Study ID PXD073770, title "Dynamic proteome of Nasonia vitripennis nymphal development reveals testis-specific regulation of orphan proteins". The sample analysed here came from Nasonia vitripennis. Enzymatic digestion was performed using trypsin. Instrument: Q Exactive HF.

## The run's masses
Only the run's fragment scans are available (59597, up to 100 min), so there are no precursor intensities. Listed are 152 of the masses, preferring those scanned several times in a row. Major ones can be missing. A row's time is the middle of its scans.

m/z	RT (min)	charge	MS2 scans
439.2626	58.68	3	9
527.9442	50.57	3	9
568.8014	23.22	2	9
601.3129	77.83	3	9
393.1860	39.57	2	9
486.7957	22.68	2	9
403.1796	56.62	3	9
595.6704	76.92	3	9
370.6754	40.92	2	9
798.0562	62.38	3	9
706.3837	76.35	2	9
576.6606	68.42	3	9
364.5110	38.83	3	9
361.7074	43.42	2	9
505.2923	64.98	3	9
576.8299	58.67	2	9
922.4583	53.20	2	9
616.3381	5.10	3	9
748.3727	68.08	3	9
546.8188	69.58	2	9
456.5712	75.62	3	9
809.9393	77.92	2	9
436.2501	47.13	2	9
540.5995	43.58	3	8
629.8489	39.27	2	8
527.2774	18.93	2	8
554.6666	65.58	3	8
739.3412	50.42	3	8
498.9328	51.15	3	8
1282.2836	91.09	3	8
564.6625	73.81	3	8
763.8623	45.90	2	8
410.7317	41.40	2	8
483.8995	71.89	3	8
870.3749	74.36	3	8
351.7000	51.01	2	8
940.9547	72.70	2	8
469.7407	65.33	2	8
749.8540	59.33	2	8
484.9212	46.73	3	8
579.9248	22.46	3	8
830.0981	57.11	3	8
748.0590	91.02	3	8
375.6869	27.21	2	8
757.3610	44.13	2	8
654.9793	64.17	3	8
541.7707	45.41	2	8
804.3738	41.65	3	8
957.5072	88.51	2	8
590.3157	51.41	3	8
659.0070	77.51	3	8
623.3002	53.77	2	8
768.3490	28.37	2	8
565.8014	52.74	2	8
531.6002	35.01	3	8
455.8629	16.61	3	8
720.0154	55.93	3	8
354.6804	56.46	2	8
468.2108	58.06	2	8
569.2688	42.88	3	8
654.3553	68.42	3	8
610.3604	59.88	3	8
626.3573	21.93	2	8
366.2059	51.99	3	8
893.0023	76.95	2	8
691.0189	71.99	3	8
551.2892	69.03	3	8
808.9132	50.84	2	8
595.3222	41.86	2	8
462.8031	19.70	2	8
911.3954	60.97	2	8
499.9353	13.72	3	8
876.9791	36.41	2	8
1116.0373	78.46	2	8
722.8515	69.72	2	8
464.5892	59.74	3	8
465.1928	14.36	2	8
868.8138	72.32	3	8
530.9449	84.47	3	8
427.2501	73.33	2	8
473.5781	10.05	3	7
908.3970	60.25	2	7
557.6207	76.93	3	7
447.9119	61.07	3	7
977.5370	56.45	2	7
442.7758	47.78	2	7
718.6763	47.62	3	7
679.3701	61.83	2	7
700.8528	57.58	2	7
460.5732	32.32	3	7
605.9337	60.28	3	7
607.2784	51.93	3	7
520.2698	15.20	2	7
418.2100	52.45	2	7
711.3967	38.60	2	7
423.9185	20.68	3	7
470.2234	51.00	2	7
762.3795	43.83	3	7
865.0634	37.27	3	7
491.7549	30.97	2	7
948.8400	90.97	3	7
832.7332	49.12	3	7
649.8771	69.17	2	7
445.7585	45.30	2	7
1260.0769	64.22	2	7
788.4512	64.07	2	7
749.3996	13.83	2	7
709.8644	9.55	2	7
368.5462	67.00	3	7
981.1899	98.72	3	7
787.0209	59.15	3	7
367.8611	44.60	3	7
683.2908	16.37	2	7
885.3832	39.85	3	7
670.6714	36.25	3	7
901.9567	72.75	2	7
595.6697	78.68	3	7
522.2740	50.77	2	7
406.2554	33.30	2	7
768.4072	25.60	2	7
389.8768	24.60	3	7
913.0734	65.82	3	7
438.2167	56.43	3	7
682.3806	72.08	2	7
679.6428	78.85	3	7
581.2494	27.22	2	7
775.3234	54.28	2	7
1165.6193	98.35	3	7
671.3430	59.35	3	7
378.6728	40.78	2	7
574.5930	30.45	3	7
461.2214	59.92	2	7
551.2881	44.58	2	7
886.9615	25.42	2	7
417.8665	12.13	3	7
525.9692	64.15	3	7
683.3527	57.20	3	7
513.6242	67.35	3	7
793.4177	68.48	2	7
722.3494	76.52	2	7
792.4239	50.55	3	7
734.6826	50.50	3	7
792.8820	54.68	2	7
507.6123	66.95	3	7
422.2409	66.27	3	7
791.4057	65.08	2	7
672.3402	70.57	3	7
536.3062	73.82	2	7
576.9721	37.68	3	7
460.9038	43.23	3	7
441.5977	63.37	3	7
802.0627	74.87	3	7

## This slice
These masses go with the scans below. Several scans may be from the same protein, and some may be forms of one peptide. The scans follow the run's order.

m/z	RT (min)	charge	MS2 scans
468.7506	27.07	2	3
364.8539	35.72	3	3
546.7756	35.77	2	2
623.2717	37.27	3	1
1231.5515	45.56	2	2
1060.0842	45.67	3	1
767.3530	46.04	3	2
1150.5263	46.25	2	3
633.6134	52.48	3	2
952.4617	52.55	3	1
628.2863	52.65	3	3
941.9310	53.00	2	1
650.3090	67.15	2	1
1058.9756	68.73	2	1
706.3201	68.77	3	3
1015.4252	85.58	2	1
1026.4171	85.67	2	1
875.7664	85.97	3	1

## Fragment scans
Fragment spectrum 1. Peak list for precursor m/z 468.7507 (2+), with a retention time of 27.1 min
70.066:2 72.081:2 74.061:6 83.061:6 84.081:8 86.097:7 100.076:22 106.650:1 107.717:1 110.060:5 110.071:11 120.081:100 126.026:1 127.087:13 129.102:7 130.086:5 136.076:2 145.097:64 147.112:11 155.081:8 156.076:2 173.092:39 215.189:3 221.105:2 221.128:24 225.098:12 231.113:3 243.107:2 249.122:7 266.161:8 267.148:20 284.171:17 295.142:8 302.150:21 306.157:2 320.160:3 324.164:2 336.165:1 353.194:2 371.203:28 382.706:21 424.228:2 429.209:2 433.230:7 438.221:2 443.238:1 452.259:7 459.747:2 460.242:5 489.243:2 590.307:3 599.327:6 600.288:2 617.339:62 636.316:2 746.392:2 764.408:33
Proposed peptide: ATFFVSHK
Est. probability: 99%
Alternatives: -
Protein: Chitin-binding type-2 domain-containing protein (100120933, A0A7M7QHH9)
Labelled peaks: 72.081 [immonium V], 74.061 [immonium T], 84.081 [immonium K-NH3], 110.071 [immonium H], 120.081 [immonium F], 129.102 [y1-H2O], 130.086 [y1-NH3], 145.097 [a2], 147.112 [y1], 155.081 [b2-H2O], 173.092 [b2], 221.128 [int. TF-CO], 225.098 [int. SH], 231.113 [int. TF-H2O], 249.122 [int. TF], 266.161 [y2-H2O], 267.148 [int. FF-CO], 284.171 [y2], 295.142 [int. FF], 302.150 [b3-H2O], 306.157 [int. VSH-H2O], 320.160 [b3], 324.164 [int. VSH], 353.194 [y3-H2O], 371.203 [y3], 382.706 [y6 2+], 424.228 [y7-H2O 2+], 433.230 [y7 2+], 452.259 [y4-H2O], 459.747 [parent-H2O 2+], 599.327 [y5-H2O], 617.339 [y5], 746.392 [y6-H2O], 764.408 [y6]

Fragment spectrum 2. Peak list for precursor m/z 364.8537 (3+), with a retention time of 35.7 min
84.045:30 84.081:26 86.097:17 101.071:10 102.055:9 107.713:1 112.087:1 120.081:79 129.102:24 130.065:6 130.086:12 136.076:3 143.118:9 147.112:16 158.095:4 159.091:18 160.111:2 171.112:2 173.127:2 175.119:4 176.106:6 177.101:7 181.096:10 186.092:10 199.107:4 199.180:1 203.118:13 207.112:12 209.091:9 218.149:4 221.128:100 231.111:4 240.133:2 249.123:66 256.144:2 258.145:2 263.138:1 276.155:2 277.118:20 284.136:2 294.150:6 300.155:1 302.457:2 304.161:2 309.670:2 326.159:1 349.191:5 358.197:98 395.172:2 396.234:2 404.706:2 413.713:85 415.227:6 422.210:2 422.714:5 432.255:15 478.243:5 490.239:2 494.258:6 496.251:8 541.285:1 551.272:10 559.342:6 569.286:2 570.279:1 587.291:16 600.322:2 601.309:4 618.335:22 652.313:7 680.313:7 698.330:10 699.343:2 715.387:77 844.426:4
Proposed peptide: TFEPWREK
Est. probability: 99%
Alternatives: -
Protein: Chitin-binding type-2 domain-containing protein (100120933, A0A7M7QHH9)
Labelled peaks: 84.045 [immonium E-H2O], 84.081 [immonium K-NH3], 102.055 [immonium E], 112.087 [immonium R-NH3], 120.081 [immonium F], 129.102 [y1-H2O], 130.086 [y1-NH3], 147.112 [y1], 159.091 [immonium W], 221.128 [a2], 231.111 [b2-H2O], 249.123 [b2], 256.144 [int. PW-CO], 258.145 [y2-H2O], 276.155 [y2], 277.118 [int. FE], 284.136 [int. PW], 309.670 [y4 2+], 349.191 [y5-H2O 2+], 358.197 [y5 2+], 413.713 [y6-H2O 2+], 415.227 [y3-NH3], 422.714 [y6 2+], 432.255 [y3], 496.251 [y7 2+], 600.322 [y4-H2O], 601.309 [y4-NH3], 618.335 [y4], 715.387 [y5], 844.426 [y6]

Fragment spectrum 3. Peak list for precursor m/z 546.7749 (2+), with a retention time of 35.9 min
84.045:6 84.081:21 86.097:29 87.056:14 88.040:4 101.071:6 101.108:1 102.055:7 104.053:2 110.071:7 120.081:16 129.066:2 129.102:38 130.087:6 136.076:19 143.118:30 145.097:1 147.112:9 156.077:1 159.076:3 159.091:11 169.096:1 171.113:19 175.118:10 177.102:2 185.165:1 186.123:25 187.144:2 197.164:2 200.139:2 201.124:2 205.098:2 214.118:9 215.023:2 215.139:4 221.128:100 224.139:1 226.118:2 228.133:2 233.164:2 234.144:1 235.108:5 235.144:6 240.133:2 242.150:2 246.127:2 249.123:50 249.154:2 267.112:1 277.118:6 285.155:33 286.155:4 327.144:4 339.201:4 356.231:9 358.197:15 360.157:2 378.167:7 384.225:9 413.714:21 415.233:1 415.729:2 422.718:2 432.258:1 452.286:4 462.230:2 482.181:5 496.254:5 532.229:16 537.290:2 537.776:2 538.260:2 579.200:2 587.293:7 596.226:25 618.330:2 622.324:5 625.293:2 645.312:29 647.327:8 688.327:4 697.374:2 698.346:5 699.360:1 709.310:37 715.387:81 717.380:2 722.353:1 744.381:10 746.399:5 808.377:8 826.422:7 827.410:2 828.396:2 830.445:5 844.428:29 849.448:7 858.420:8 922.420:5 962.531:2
Same neutral mass as scan 2, at another charge and at about the same time. Recurring here: that scan's y1, y3, y4, y5, y5 2+, y6, y6 2+ and y7 2+.
Proposed peptide: TFEPWREK
Est. probability: 99%
Alternatives: -
Protein: Chitin-binding type-2 domain-containing protein (100120933, A0A7M7QHH9)
Labelled peaks: 84.045 [immonium E-H2O], 84.081 [immonium K-NH3], 101.108 [immonium K], 102.055 [immonium E], 120.081 [immonium F], 129.102 [y1-H2O], 130.087 [y1-NH3], 147.112 [y1], 159.091 [immonium W], 221.128 [a2], 249.123 [b2], 358.197 [y5 2+], 360.157 [b3-H2O], 378.167 [b3], 413.714 [y6-H2O 2+], 415.233 [y3-NH3], 422.718 [y6 2+], 432.258 [y3], 496.254 [y7 2+], 537.776 [parent-H2O 2+], 538.260 [parent-NH3 2+], 618.330 [y4], 697.374 [y5-H2O], 715.387 [y5], 826.422 [y6-H2O], 827.410 [y6-NH3], 844.428 [y6]
Likely interfering peptide: GLNVINC[Carbamidomethyl]M[Oxidation]R [z=2] - 171.113 [b2], 175.118 [y1], 285.155 [b3], 384.225 [b4], 482.181 [y3], 596.226 [y4], 709.310 [y5], 808.377 [y6], 922.420 [y7]

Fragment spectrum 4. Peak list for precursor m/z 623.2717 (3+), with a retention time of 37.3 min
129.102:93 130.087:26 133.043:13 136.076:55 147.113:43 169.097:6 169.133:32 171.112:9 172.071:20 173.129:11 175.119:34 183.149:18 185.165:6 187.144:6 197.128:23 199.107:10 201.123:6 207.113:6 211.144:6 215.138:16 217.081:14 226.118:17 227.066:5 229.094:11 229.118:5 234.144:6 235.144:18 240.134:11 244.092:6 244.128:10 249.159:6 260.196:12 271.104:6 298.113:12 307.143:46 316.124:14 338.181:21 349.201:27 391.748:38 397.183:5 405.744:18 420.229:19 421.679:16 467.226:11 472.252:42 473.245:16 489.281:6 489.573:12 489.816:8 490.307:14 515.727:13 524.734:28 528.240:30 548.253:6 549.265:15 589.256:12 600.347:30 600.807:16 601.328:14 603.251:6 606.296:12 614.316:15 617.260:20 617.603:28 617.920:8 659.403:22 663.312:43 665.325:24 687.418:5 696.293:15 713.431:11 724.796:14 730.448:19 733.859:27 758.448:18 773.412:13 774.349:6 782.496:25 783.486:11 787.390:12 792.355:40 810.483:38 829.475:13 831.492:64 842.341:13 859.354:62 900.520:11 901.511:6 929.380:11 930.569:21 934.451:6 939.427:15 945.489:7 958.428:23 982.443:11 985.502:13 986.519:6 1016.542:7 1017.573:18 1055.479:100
Proposed peptide: [Gln->pyro-Glu]-QDDKKEDSFENEIC[Carbamidomethyl]K
Est. probability: 99%
Alternatives: -
Protein: Chitin-binding type-2 domain-containing protein (100120933, A0A7M7QHH9)
Labelled peaks: 129.102 [y1-H2O], 130.087 [y1-NH3], 133.043 [immonium C(cam)], 147.113 [y1], 227.066 [b2], 307.143 [y2], 420.229 [y3], 421.679 [b7 2+], 549.265 [y4], 603.251 [b10 2+], 617.603 [parent-NH3 3+], 663.312 [y5], 724.796 [b12 2+], 774.349 [y6-H2O], 792.355 [y6], 929.380 [b8], 939.427 [y7]

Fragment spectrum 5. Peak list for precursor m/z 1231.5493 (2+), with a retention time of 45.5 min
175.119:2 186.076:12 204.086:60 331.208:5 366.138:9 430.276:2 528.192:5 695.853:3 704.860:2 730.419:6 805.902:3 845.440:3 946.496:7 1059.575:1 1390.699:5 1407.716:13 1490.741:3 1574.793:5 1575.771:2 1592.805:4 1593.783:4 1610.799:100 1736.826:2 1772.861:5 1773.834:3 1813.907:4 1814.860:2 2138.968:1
Proposed peptide: YAN[Glycan:HexNAc2Hex4]LTDNSVVGVR
Est. probability: 90%
Alternatives: -
Protein: Chitin-binding type-2 domain-containing protein (100120933, A0A7M7QHH9)
Labelled peaks: 175.119 [y1], 186.076 [HexNAc-H2O oxonium], 204.086 [HexNAc oxonium], 331.208 [y3], 366.138 [HexHexNAc oxonium], 430.276 [y4], 528.192 [Hex2HexNAc oxonium], 730.419 [y7], 805.902 [Y1 2+], 845.440 [y8], 946.496 [y9], 1059.575 [y10], 1407.716 [Y0], 1610.799 [Y1]

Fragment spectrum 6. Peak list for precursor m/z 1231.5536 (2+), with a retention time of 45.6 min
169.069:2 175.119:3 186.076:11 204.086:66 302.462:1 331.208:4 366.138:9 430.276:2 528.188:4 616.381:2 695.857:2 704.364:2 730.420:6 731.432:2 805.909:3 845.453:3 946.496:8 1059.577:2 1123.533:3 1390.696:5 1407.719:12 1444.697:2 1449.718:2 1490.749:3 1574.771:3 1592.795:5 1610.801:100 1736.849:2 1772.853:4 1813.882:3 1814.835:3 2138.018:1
Proposed peptide: YAN[Glycan:HexNAc2Hex4]LTDNSVVGVR
Est. probability: 90%
Alternatives: -
Protein: Chitin-binding type-2 domain-containing protein (100120933, A0A7M7QHH9)
Labelled peaks: 175.119 [y1], 186.076 [HexNAc-H2O oxonium], 204.086 [HexNAc oxonium], 331.208 [y3], 366.138 [HexHexNAc oxonium], 430.276 [y4], 528.188 [Hex2HexNAc oxonium], 616.381 [y6], 704.364 [Y0 2+], 730.420 [y7], 805.909 [Y1 2+], 845.453 [y8], 946.496 [y9], 1059.577 [y10], 1407.719 [Y0], 1610.801 [Y1], 1813.882 [Y2]

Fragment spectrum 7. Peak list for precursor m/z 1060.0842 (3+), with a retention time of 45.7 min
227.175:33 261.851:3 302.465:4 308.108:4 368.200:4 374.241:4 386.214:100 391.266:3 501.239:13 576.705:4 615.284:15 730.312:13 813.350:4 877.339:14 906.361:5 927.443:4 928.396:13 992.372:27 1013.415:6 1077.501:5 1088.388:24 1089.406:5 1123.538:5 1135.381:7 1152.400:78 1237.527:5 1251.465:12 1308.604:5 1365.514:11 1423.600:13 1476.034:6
Proposed peptide: LLFC[Carbamidomethyl]NGEKDC[Carbamidomethyl]ADGSDENVC[Carbamidomethyl]DM[Oxidation]DNDPNR via the M+2 peak
Est. probability: 95%
Alternatives: -
Protein: Chitin-binding type-2 domain-containing protein (100120933, A0A7M7QHH9)
Labelled peaks: 227.175 [b2], 308.108 [int. FC[Carbamidomethyl]], 368.200 [y3-H2O], 374.241 [b3], 386.214 [y3], 501.239 [y4], 576.705 [y9 2+], 615.284 [y5], 730.312 [y6], 813.350 [y7-CH4SO], 877.339 [y7], 906.361 [b16 2+], 992.372 [y8], 1077.501 [b9], 1135.381 [y9-NH3], 1152.400 [y9], 1237.527 [b10], 1251.465 [y10], 1365.514 [y11], 1423.600 [b12]

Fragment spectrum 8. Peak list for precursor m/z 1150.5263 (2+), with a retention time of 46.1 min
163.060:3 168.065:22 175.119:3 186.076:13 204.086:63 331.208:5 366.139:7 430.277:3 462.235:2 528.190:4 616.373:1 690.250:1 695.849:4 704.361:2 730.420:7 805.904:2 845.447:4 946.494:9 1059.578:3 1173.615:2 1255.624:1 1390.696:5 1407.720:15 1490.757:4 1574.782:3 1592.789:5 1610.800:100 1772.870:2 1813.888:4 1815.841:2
Proposed peptide: YAN[Glycan:HexNAc2Hex3]LTDNSVVGVR
Est. probability: 90%
Alternatives: -
Protein: Chitin-binding type-2 domain-containing protein (100120933, A0A7M7QHH9)
Labelled peaks: 168.065 [HexNAc-2H2O oxonium], 175.119 [y1], 186.076 [HexNAc-H2O oxonium], 204.086 [HexNAc oxonium], 331.208 [y3], 366.139 [HexHexNAc oxonium], 430.277 [y4], 462.235 [b4], 528.190 [Hex2HexNAc oxonium], 616.373 [y6], 704.361 [Y0 2+], 730.420 [y7], 805.904 [Y1 2+], 845.447 [y8], 946.494 [y9], 1059.578 [y10], 1173.615 [y11], 1407.720 [Y0], 1610.800 [Y1], 1813.888 [Y2]

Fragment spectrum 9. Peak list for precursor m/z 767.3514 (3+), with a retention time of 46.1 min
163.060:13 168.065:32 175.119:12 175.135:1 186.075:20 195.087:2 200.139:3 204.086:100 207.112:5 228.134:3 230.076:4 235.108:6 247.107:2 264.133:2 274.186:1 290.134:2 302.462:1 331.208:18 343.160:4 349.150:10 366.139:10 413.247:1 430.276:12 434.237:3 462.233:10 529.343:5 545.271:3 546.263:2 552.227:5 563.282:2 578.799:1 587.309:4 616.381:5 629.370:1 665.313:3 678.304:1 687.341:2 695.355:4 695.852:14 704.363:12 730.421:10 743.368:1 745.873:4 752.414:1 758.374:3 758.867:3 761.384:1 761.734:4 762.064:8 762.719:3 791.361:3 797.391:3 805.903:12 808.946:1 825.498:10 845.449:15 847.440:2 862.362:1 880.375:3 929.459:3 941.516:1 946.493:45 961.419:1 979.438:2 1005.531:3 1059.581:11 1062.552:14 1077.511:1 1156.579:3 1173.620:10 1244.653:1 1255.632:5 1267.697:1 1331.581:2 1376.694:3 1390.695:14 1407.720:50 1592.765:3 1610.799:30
Proposed peptide: YAN[Glycan:HexNAc2Hex3]LTDNSVVGVR
Est. probability: 90%
Alternatives: -
Protein: Chitin-binding type-2 domain-containing protein (100120933, A0A7M7QHH9)
Labelled peaks: 168.065 [HexNAc-2H2O oxonium], 175.119 [y1], 186.075 [HexNAc-H2O oxonium], 200.139 [int. NL-CO], 204.086 [HexNAc oxonium], 207.112 [a2], 228.134 [int. NL], 230.076 [int. DN], 235.108 [b2], 274.186 [y2], 331.208 [y3], 349.150 [b3], 366.139 [HexHexNAc oxonium], 413.247 [y4-NH3], 430.276 [y4], 434.237 [a4], 462.233 [b4], 529.343 [y5], 545.271 [b5-H2O], 546.263 [b5-NH3], 563.282 [b5], 578.799 [y11-NH3 2+], 587.309 [y11 2+], 616.381 [y6], 678.304 [b6], 704.363 [Y0 2+], 730.421 [y7], 805.903 [Y1 2+], 845.449 [y8], 862.362 [b8-NH3], 929.459 [y9-NH3], 946.493 [y9], 961.419 [b9-NH3], 1059.581 [y10], 1077.511 [b10], 1156.579 [y11-NH3], 1173.620 [y11], 1244.653 [y12], 1407.720 [Y0], 1610.799 [Y1]

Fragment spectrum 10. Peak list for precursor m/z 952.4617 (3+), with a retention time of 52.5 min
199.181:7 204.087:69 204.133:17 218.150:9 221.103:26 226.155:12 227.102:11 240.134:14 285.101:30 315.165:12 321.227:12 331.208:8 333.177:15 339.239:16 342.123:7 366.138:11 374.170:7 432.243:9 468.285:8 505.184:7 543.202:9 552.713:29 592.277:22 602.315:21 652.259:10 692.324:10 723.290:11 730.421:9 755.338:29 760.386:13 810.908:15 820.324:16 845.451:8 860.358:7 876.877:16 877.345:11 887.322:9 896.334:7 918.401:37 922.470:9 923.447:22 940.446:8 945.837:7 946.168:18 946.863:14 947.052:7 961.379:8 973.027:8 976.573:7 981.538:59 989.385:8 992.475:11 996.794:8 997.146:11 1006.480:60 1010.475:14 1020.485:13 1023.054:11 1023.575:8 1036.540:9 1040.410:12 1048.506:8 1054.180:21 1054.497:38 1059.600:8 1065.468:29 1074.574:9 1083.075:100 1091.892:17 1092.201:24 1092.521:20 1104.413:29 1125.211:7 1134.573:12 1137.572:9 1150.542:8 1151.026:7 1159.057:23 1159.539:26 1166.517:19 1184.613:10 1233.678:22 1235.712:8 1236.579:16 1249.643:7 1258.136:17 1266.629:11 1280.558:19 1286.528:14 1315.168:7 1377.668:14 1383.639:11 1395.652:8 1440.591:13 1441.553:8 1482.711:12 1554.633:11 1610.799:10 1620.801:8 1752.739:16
Proposed peptide: IIAEKYAN[Glycan:HexNAc2Hex3]LTDNSVVGVR via the M+1 peak
Est. probability: 90%
Alternatives: -
Protein: Chitin-binding type-2 domain-containing protein (100120933, A0A7M7QHH9)
Labelled peaks: 199.181 [a2], 204.087 [HexNAc oxonium], 331.208 [y3], 366.138 [HexHexNAc oxonium], 730.421 [y7], 845.451 [y8], 981.538 [Y0 2+], 1059.600 [y10], 1083.075 [Y1 2+], 1184.613 [Y2 2+]

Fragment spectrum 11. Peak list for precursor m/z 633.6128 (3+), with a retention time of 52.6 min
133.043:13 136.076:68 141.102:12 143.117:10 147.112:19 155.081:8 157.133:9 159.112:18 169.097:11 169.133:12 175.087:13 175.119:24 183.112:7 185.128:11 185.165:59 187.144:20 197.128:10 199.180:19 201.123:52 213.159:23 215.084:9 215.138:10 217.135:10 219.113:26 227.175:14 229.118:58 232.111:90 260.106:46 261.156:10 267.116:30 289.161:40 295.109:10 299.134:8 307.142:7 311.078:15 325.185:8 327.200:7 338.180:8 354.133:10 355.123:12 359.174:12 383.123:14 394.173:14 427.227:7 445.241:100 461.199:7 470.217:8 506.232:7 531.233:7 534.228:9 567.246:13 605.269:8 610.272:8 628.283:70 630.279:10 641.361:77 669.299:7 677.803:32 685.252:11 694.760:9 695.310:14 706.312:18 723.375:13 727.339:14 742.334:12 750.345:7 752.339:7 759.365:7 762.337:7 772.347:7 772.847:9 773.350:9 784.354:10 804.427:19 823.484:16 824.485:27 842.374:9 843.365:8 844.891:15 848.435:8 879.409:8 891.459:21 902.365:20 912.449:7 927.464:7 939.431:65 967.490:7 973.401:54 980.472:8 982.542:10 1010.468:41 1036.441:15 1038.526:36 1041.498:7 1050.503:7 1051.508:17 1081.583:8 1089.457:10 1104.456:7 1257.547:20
Proposed peptide: C[Carbamidomethyl]VVEGPPAC[Carbamidomethyl]W[Oxidation]VPHSC[Carbamidomethyl]K
Est. probability: 75%
Alternatives: -
Protein: Chitin-binding type-2 domain-containing protein (100120933, A0A7M7QHH9), if the peptide is right
Labelled peaks: 133.043 [a1], 147.112 [y1], 232.111 [a2], 260.106 [b2], 307.142 [y2], 359.174 [b3], 394.173 [y3], 531.233 [y4], 610.272 [y5-H2O], 628.283 [y5], 677.803 [y11 2+], 706.312 [y12 2+], 1089.457 [y8], 1257.547 [y10]

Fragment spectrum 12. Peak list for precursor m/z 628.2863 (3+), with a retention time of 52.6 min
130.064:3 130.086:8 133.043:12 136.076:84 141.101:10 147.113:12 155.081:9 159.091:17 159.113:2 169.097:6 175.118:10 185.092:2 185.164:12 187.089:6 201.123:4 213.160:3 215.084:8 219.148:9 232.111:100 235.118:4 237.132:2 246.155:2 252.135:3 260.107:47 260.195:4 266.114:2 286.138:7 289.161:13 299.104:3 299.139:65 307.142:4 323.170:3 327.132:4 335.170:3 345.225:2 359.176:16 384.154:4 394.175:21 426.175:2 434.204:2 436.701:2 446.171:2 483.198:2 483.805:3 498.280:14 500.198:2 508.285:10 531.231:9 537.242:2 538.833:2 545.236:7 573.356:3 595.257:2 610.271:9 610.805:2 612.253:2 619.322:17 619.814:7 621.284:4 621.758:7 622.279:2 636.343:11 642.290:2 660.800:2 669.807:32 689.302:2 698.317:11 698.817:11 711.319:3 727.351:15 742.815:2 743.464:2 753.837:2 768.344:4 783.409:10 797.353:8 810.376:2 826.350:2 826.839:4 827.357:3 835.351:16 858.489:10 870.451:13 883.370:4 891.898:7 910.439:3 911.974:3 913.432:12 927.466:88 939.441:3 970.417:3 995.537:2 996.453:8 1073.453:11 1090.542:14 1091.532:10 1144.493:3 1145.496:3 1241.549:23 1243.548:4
Proposed peptide: C[Carbamidomethyl]VVEGPPAC[Carbamidomethyl]WVPHSC[Carbamidomethyl]K
Est. probability: 99%
Alternatives: -
Protein: Chitin-binding type-2 domain-containing protein (100120933, A0A7M7QHH9)
Labelled peaks: 130.086 [y1-NH3], 133.043 [a1], 147.113 [y1], 159.091 [immonium W], 232.111 [a2], 252.135 [int. GPP], 260.107 [b2], 286.138 [int. VEG], 307.142 [y2], 323.170 [int. GPPA], 359.176 [b3], 394.175 [y3], 531.231 [y4], 537.242 [y8 2+], 545.236 [b5], 610.271 [y5-H2O], 621.284 [y10 2+], 622.279 [parent-H2O 3+], 642.290 [b6], 660.800 [y11-H2O 2+], 669.807 [y11 2+], 689.302 [y12-H2O 2+], 698.317 [y12 2+], 698.817 [y12 2+ isotope], 727.351 [y6], 753.837 [y13-H2O 2+], 810.376 [b8], 913.432 [y7], 970.417 [b9], 1073.453 [y8], 1144.493 [y9], 1145.496 [y9 isotope], 1241.549 [y10]

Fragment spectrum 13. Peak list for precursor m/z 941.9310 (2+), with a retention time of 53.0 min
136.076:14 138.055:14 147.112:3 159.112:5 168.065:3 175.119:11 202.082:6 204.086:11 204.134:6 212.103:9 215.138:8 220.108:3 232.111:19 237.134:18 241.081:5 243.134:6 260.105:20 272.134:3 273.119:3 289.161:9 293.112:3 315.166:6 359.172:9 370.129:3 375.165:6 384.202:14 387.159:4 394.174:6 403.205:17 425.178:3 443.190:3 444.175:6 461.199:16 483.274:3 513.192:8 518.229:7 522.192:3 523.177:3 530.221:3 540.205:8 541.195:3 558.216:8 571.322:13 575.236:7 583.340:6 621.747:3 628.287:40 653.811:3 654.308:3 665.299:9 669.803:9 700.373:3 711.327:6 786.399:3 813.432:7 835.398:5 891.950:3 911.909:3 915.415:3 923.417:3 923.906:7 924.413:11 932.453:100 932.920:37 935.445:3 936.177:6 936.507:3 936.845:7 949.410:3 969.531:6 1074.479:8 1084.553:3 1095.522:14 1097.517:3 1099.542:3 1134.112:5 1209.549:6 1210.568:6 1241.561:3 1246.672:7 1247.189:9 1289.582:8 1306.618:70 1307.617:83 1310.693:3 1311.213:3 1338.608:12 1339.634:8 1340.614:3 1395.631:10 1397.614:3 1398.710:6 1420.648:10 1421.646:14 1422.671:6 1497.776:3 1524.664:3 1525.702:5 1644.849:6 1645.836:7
Same neutral mass as scan 12, at another charge and at about the same time. The peaks in common include that scan's b2, b3, y1, y3, y10 and y11 2+.
Proposed peptide: C[Carbamidomethyl]VVEGPPAC[Carbamidomethyl]WVPHSC[Carbamidomethyl]K
Est. probability: 90%
Alternatives: -
Protein: Chitin-binding type-2 domain-containing protein (100120933, A0A7M7QHH9)
Labelled peaks: 147.112 [y1], 232.111 [a2], 260.105 [b2], 359.172 [b3], 394.174 [y3], 628.287 [y5], 669.803 [y11 2+], 932.920 [parent-H2O 2+], 1241.561 [y10], 1338.608 [y11], 1395.631 [y12], 1524.664 [y13]

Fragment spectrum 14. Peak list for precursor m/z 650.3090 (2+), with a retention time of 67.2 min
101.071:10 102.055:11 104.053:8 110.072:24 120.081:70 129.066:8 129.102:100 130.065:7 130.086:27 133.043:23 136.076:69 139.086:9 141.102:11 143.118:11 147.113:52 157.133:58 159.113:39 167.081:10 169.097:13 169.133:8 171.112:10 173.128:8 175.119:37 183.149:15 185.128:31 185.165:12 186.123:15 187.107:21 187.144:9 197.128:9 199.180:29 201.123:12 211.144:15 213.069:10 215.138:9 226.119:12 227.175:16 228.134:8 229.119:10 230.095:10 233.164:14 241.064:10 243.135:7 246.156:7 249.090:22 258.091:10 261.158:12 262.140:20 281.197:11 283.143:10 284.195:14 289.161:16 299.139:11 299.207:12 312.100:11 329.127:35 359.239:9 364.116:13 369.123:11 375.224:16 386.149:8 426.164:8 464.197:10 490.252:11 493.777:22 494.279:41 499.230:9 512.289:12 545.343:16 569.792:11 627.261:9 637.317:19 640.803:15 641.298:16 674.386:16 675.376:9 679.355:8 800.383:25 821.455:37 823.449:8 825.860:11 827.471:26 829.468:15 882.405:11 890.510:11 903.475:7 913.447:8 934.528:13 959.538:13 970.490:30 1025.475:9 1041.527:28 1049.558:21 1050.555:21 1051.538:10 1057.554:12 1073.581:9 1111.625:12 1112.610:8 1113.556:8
Proposed peptide: C[Carbamidomethyl]PAGLYFDIDK via the M+1 peak
Est. probability: 99%
Alternatives: -
Protein: Chitin-binding type-2 domain-containing protein (100120933, A0A7M7QHH9)
Labelled peaks: 120.081 [immonium F], 129.102 [y1-H2O], 130.086 [y1-NH3], 133.043 [a1], 136.076 [immonium Y], 147.113 [y1], 226.119 [int. PAG], 230.095 [a2], 258.091 [b2], 262.140 [y2], 329.127 [b3], 375.224 [y3], 386.149 [b4], 426.164 [int. YFD], 490.252 [y4], 499.230 [b5], 569.792 [y10 2+], 637.317 [y5], 640.803 [parent-H2O 2+], 641.298 [parent-NH3 2+], 800.383 [y6], 970.490 [y8], 1041.527 [y9]

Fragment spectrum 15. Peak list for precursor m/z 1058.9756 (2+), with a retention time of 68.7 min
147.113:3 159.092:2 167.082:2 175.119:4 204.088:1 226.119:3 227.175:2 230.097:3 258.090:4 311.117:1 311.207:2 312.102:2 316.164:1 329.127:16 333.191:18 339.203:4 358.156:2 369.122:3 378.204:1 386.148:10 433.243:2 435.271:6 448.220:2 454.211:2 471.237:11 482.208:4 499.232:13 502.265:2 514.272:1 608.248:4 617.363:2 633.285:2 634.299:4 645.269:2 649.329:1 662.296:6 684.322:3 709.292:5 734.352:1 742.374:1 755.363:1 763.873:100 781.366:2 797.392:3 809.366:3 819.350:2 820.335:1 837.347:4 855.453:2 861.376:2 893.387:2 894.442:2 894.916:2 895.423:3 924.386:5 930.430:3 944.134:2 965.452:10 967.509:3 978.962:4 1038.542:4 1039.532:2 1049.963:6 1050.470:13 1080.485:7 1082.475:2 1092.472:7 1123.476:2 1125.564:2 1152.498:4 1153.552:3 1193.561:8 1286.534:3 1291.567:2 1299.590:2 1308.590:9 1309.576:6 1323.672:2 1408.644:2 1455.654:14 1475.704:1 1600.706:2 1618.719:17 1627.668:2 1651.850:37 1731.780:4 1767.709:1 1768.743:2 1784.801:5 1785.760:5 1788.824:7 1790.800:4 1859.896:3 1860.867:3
Proposed peptide: C[Carbamidomethyl]PAGLYFDIDKQTC[Carbamidomethyl]DWK
Est. probability: 99%
Alternatives: -
Protein: Chitin-binding type-2 domain-containing protein (100120933, A0A7M7QHH9)
Labelled peaks: 147.113 [y1], 159.092 [immonium W], 226.119 [int. PAG], 230.097 [a2], 258.090 [b2], 311.117 [b3-H2O], 316.164 [y2-NH3], 329.127 [b3], 333.191 [y2], 339.203 [int. PAGL], 358.156 [a4], 386.148 [b4], 448.220 [y3], 471.237 [a5], 499.232 [b5], 502.265 [int. PAGLY], 608.248 [y4], 634.299 [a6], 649.329 [int. PAGLYF], 662.296 [b6], 709.292 [y5], 755.363 [b13 2+], 781.366 [a7], 809.366 [b7], 819.350 [y6-H2O], 820.335 [y6-NH3], 837.347 [y6], 894.916 [y14 2+], 895.423 [y14 2+ isotope], 924.386 [b8], 930.430 [y15 2+], 965.452 [y7], 978.962 [y16 2+], 1049.963 [parent-H2O 2+], 1050.470 [parent-NH3 2+], 1080.485 [y8], 1152.498 [b10], 1193.561 [y9], 1291.567 [y10-NH3], 1308.590 [y10], 1408.644 [b12], 1455.654 [y11], 1600.706 [y12-H2O], 1618.719 [y12], 1731.780 [y13], 1767.709 [b15-NH3], 1788.824 [y14]

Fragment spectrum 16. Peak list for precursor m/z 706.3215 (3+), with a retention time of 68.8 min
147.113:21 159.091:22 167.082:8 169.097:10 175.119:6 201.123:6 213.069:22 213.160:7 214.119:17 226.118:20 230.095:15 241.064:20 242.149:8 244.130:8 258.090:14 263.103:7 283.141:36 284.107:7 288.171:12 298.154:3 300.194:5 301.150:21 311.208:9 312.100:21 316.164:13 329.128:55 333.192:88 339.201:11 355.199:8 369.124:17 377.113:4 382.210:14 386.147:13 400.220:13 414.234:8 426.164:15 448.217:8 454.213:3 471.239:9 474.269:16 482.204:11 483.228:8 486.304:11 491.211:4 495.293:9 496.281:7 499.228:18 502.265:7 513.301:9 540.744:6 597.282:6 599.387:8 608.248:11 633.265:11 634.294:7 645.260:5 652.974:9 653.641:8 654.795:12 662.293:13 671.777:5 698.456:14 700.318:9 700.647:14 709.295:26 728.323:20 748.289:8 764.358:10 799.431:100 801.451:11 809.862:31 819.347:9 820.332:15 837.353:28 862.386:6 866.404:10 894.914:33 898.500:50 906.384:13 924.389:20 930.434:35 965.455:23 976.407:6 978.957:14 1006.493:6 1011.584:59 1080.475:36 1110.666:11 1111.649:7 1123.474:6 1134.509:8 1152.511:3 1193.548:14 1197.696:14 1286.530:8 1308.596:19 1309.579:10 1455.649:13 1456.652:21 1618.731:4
The same neutral mass as scan 15, at another charge and at about the same time. Shared peaks include that scan's y8, y9, y10, y11, y12, y14 2+, y15 2+ and y16 2+.
Proposed peptide: C[Carbamidomethyl]PAGLYFDIDKQTC[Carbamidomethyl]DWK
Est. probability: 99%
Alternatives: -
Protein: Chitin-binding type-2 domain-containing protein (100120933, A0A7M7QHH9)
Labelled peaks: 147.113 [y1], 159.091 [immonium W], 169.097 [int. PA], 226.118 [int. PAG], 230.095 [a2], 242.149 [int. AGL], 244.130 [int. DK], 258.090 [b2], 263.103 [int. FD], 316.164 [y2-NH3], 329.128 [b3], 333.192 [y2], 339.201 [int. PAGL], 377.113 [int. TC[Carbamidomethyl]D], 386.147 [b4], 426.164 [int. YFD], 448.217 [y3], 471.239 [a5], 483.228 [y7 2+], 491.211 [int. FDID], 499.228 [b5], 502.265 [int. PAGLY], 540.744 [y8 2+], 597.282 [y9 2+], 608.248 [y4], 652.974 [y16 3+], 654.795 [y10 2+], 662.293 [b6], 700.318 [parent-H2O 3+], 700.647 [parent-NH3 3+], 709.295 [y5], 728.323 [y11 2+], 809.862 [y12 2+], 819.347 [y6-H2O], 820.332 [y6-NH3], 837.353 [y6], 866.404 [y13 2+], 894.914 [y14 2+], 906.384 [b8-H2O], 924.389 [b8], 930.434 [y15 2+], 965.455 [y7], 978.957 [y16 2+], 1080.475 [y8], 1152.511 [b10], 1193.548 [y9], 1308.596 [y10], 1455.649 [y11], 1456.652 [y11 isotope], 1618.731 [y12]

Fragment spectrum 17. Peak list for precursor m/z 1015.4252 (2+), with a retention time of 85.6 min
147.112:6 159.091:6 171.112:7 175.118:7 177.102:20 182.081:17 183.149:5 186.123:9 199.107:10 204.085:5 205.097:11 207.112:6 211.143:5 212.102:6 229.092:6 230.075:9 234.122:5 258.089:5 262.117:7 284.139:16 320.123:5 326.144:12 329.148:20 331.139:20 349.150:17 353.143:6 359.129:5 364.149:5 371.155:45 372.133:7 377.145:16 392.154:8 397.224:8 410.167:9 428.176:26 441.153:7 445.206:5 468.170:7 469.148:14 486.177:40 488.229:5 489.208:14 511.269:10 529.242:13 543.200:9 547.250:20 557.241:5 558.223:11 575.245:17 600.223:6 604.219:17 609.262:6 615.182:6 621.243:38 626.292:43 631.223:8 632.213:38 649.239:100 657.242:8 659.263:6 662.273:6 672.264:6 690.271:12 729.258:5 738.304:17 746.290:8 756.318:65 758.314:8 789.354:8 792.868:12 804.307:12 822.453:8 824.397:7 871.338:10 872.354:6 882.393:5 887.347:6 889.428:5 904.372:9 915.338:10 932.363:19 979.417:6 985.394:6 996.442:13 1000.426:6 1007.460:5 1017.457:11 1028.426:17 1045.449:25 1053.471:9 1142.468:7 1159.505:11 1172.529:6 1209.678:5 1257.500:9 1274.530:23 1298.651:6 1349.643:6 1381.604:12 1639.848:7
Proposed peptide: C[Carbamidomethyl]PNNYPWINDPTGDGFY
Est. probability: 99%
Alternatives: -
Protein: Chitin-binding type-2 domain-containing protein (100120933, A0A7M7QHH9)
Labelled peaks: 159.091 [immonium W], 171.112 [int. PT-CO], 177.102 [int. GF-CO], 182.081 [y1], 199.107 [int. PT], 205.097 [int. GF], 212.102 [int. PN], 229.092 [int. NN], 230.075 [int. ND], 258.089 [b2], 284.139 [int. PW], 320.123 [int. DGF], 326.144 [int. PNN], 329.148 [y2], 371.155 [int. DPTG], 372.133 [b3], 377.145 [int. GDGF], 392.154 [int. NNY], 397.224 [int. PWI], 428.176 [int. NDPT], 468.170 [b4-H2O], 469.148 [b4-NH3], 486.177 [b4], 489.208 [int. PNNY], 529.242 [int. WIND], 558.223 [y5], 575.245 [int. PTGDGF], 621.243 [a5], 626.292 [int. PWIND], 631.223 [b5-H2O], 632.213 [b5-NH3], 649.239 [b5], 659.263 [y6], 729.258 [b6-NH3], 738.304 [y7-H2O], 746.290 [b6], 756.318 [y7], 871.338 [y8], 904.372 [a7], 915.338 [b7-NH3], 932.363 [b7], 985.394 [y9], 1017.457 [a8], 1028.426 [b8-NH3], 1045.449 [b8], 1142.468 [b9-NH3], 1159.505 [b9], 1257.500 [b10-NH3], 1274.530 [b10], 1381.604 [y12]

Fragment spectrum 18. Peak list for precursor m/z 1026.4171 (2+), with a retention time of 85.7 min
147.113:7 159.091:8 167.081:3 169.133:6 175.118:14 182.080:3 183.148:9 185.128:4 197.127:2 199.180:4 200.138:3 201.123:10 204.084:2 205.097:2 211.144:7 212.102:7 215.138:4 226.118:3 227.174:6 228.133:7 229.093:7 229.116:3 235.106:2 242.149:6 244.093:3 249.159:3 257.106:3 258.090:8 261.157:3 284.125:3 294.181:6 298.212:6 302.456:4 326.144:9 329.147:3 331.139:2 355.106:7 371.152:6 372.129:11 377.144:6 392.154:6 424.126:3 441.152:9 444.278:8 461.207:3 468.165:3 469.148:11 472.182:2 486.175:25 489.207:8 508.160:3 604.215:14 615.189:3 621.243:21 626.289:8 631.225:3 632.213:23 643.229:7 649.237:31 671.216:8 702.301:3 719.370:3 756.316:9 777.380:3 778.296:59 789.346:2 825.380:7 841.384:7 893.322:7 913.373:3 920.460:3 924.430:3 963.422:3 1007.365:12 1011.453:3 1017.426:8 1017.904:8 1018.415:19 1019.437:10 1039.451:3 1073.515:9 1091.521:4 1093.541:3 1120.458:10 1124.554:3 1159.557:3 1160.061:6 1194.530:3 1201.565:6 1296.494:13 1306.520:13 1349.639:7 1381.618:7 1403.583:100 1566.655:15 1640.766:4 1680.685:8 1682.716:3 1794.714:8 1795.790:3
Against scan 17, the neutral mass is about 21.98 Da heavier. The peaks in common include scan 17's b2, b3, b4, b5, y1, y2 and y7. Moved by the same mass: that scan's b10 to 1296.494, y8 to 893.322, y9 to 1007.365, y12 to 1403.583.
Proposed peptide: C[Carbamidomethyl]PNNYPWINDPTGDGFY plus a sodium ion in place of a proton (+21.982 Da), site not determined
Est. probability: 90%
Alternatives: -
Protein: Chitin-binding type-2 domain-containing protein (100120933, A0A7M7QHH9)
Labelled peaks: 159.091 [immonium W], 182.080 [y1], 200.138 [int. IN-CO], 205.097 [int. GF], 212.102 [int. PN], 228.133 [int. IN], 229.093 [int. NN], 258.090 [b2], 326.144 [int. PNN], 329.147 [y2], 355.106 [b3-NH3], 371.152 [int. PTGD], 372.129 [b3], 377.144 [int. GDGF], 392.154 [int. NNY], 468.165 [b4-H2O], 469.148 [b4-NH3], 486.175 [b4], 489.207 [int. PNNY], 621.243 [a5], 631.225 [b5-H2O], 632.213 [b5-NH3], 649.237 [b5], 756.316 [y7], 893.322 [y8], 1007.365 [y9], 1017.904 [parent-NH3 2+], 1120.458 [y10], 1296.494 [b10], 1306.520 [y11], 1403.583 [y12], 1566.655 [y13], 1680.685 [y14], 1794.714 [y15]

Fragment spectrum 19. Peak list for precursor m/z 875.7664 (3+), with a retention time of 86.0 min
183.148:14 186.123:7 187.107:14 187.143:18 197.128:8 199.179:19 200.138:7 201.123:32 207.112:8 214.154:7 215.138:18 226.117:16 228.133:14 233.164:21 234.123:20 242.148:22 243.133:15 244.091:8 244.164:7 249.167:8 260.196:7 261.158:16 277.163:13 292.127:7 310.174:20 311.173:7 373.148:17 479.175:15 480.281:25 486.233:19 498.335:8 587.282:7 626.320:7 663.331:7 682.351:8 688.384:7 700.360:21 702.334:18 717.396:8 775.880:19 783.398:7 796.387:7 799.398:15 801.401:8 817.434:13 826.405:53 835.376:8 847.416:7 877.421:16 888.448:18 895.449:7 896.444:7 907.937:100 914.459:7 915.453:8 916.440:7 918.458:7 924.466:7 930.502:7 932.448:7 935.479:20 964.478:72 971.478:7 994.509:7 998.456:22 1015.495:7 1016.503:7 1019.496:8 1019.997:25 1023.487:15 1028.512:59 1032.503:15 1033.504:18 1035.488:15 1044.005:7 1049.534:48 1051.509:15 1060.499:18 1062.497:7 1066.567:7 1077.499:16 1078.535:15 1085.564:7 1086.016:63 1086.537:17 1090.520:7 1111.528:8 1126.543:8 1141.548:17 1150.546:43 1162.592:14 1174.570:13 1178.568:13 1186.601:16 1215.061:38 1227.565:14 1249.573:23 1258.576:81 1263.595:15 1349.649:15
Proposed peptide: DVPQM[Oxidation]ITITFDDAINNNNIGLYK
Est. probability: 90%
Alternatives: -
Protein: Chitin-binding type-2 domain-containing protein (100120933, A0A7M7QHH9)
Labelled peaks: 187.107 [a2], 310.174 [y2], 480.281 [y4], 847.416 [y15-H2O 2+], 896.444 [b8-H2O], 914.459 [b8], 918.458 [y8-NH3], 935.479 [y8], 1015.495 [b9], 1016.503 [b9 isotope], 1032.503 [y9-NH3], 1033.504 [y9-NH3 isotope], 1049.534 [y9], 1162.592 [b10]

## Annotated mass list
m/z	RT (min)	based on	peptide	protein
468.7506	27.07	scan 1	ATFFVSHK	Chitin-binding type-2 domain-containing protein (A0A7M7QHH9)
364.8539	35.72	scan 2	TFEPWREK	Chitin-binding type-2 domain-containing protein (A0A7M7QHH9)
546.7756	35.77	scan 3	TFEPWREK	Chitin-binding type-2 domain-containing protein (A0A7M7QHH9)
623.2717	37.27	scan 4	[Gln->pyro-Glu]-QDDKKEDSFENEIC[Carbamidomethyl]K	Chitin-binding type-2 domain-containing protein (A0A7M7QHH9)
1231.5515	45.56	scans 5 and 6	YAN[Glycan:HexNAc2Hex4]LTDNSVVGVR	Chitin-binding type-2 domain-containing protein (A0A7M7QHH9)
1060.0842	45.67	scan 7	LLFC[Carbamidomethyl]NGEKDC[Carbamidomethyl]ADGSDENVC[Carbamidomethyl]DM[Oxidation]DNDPNR via the M+2 peak	Chitin-binding type-2 domain-containing protein (A0A7M7QHH9)
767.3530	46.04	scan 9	YAN[Glycan:HexNAc2Hex3]LTDNSVVGVR	Chitin-binding type-2 domain-containing protein (A0A7M7QHH9)
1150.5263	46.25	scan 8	YAN[Glycan:HexNAc2Hex3]LTDNSVVGVR	Chitin-binding type-2 domain-containing protein (A0A7M7QHH9)
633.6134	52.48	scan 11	C[Carbamidomethyl]VVEGPPAC[Carbamidomethyl]W[Oxidation]VPHSC[Carbamidomethyl]K (uncertain)	Chitin-binding type-2 domain-containing protein (A0A7M7QHH9), if the peptide is right
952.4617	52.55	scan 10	IIAEKYAN[Glycan:HexNAc2Hex3]LTDNSVVGVR via the M+1 peak	Chitin-binding type-2 domain-containing protein (A0A7M7QHH9)
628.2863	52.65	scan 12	C[Carbamidomethyl]VVEGPPAC[Carbamidomethyl]WVPHSC[Carbamidomethyl]K	Chitin-binding type-2 domain-containing protein (A0A7M7QHH9)
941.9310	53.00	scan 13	C[Carbamidomethyl]VVEGPPAC[Carbamidomethyl]WVPHSC[Carbamidomethyl]K	Chitin-binding type-2 domain-containing protein (A0A7M7QHH9)
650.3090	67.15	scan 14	C[Carbamidomethyl]PAGLYFDIDK via the M+1 peak	Chitin-binding type-2 domain-containing protein (A0A7M7QHH9)
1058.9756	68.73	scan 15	C[Carbamidomethyl]PAGLYFDIDKQTC[Carbamidomethyl]DWK	Chitin-binding type-2 domain-containing protein (A0A7M7QHH9)
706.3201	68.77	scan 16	C[Carbamidomethyl]PAGLYFDIDKQTC[Carbamidomethyl]DWK	Chitin-binding type-2 domain-containing protein (A0A7M7QHH9)
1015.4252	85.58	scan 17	C[Carbamidomethyl]PNNYPWINDPTGDGFY	Chitin-binding type-2 domain-containing protein (A0A7M7QHH9)
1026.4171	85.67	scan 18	C[Carbamidomethyl]PNNYPWINDPTGDGFY, carrying a sodium ion in place of a proton (+21.982 Da) at an undetermined site	Chitin-binding type-2 domain-containing protein (A0A7M7QHH9)
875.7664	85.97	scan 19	DVPQM[Oxidation]ITITFDDAINNNNIGLYK	Chitin-binding type-2 domain-containing protein (A0A7M7QHH9)

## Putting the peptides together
- Scans 1, 2, 3, 4, 5, 6, 7, 8, 9, 10, 12, 13, 14, 15, 16, 17, 18 and 19: 11 peptides of Chitin-binding type-2 domain-containing protein (100120933, A0A7M7QHH9). These scans cover residues 34-48, 82-98, 140-166, 197-219, 236-243, 291-308, 483-506 and 525-541 of its 541 residues. Scan 11 may belong here too.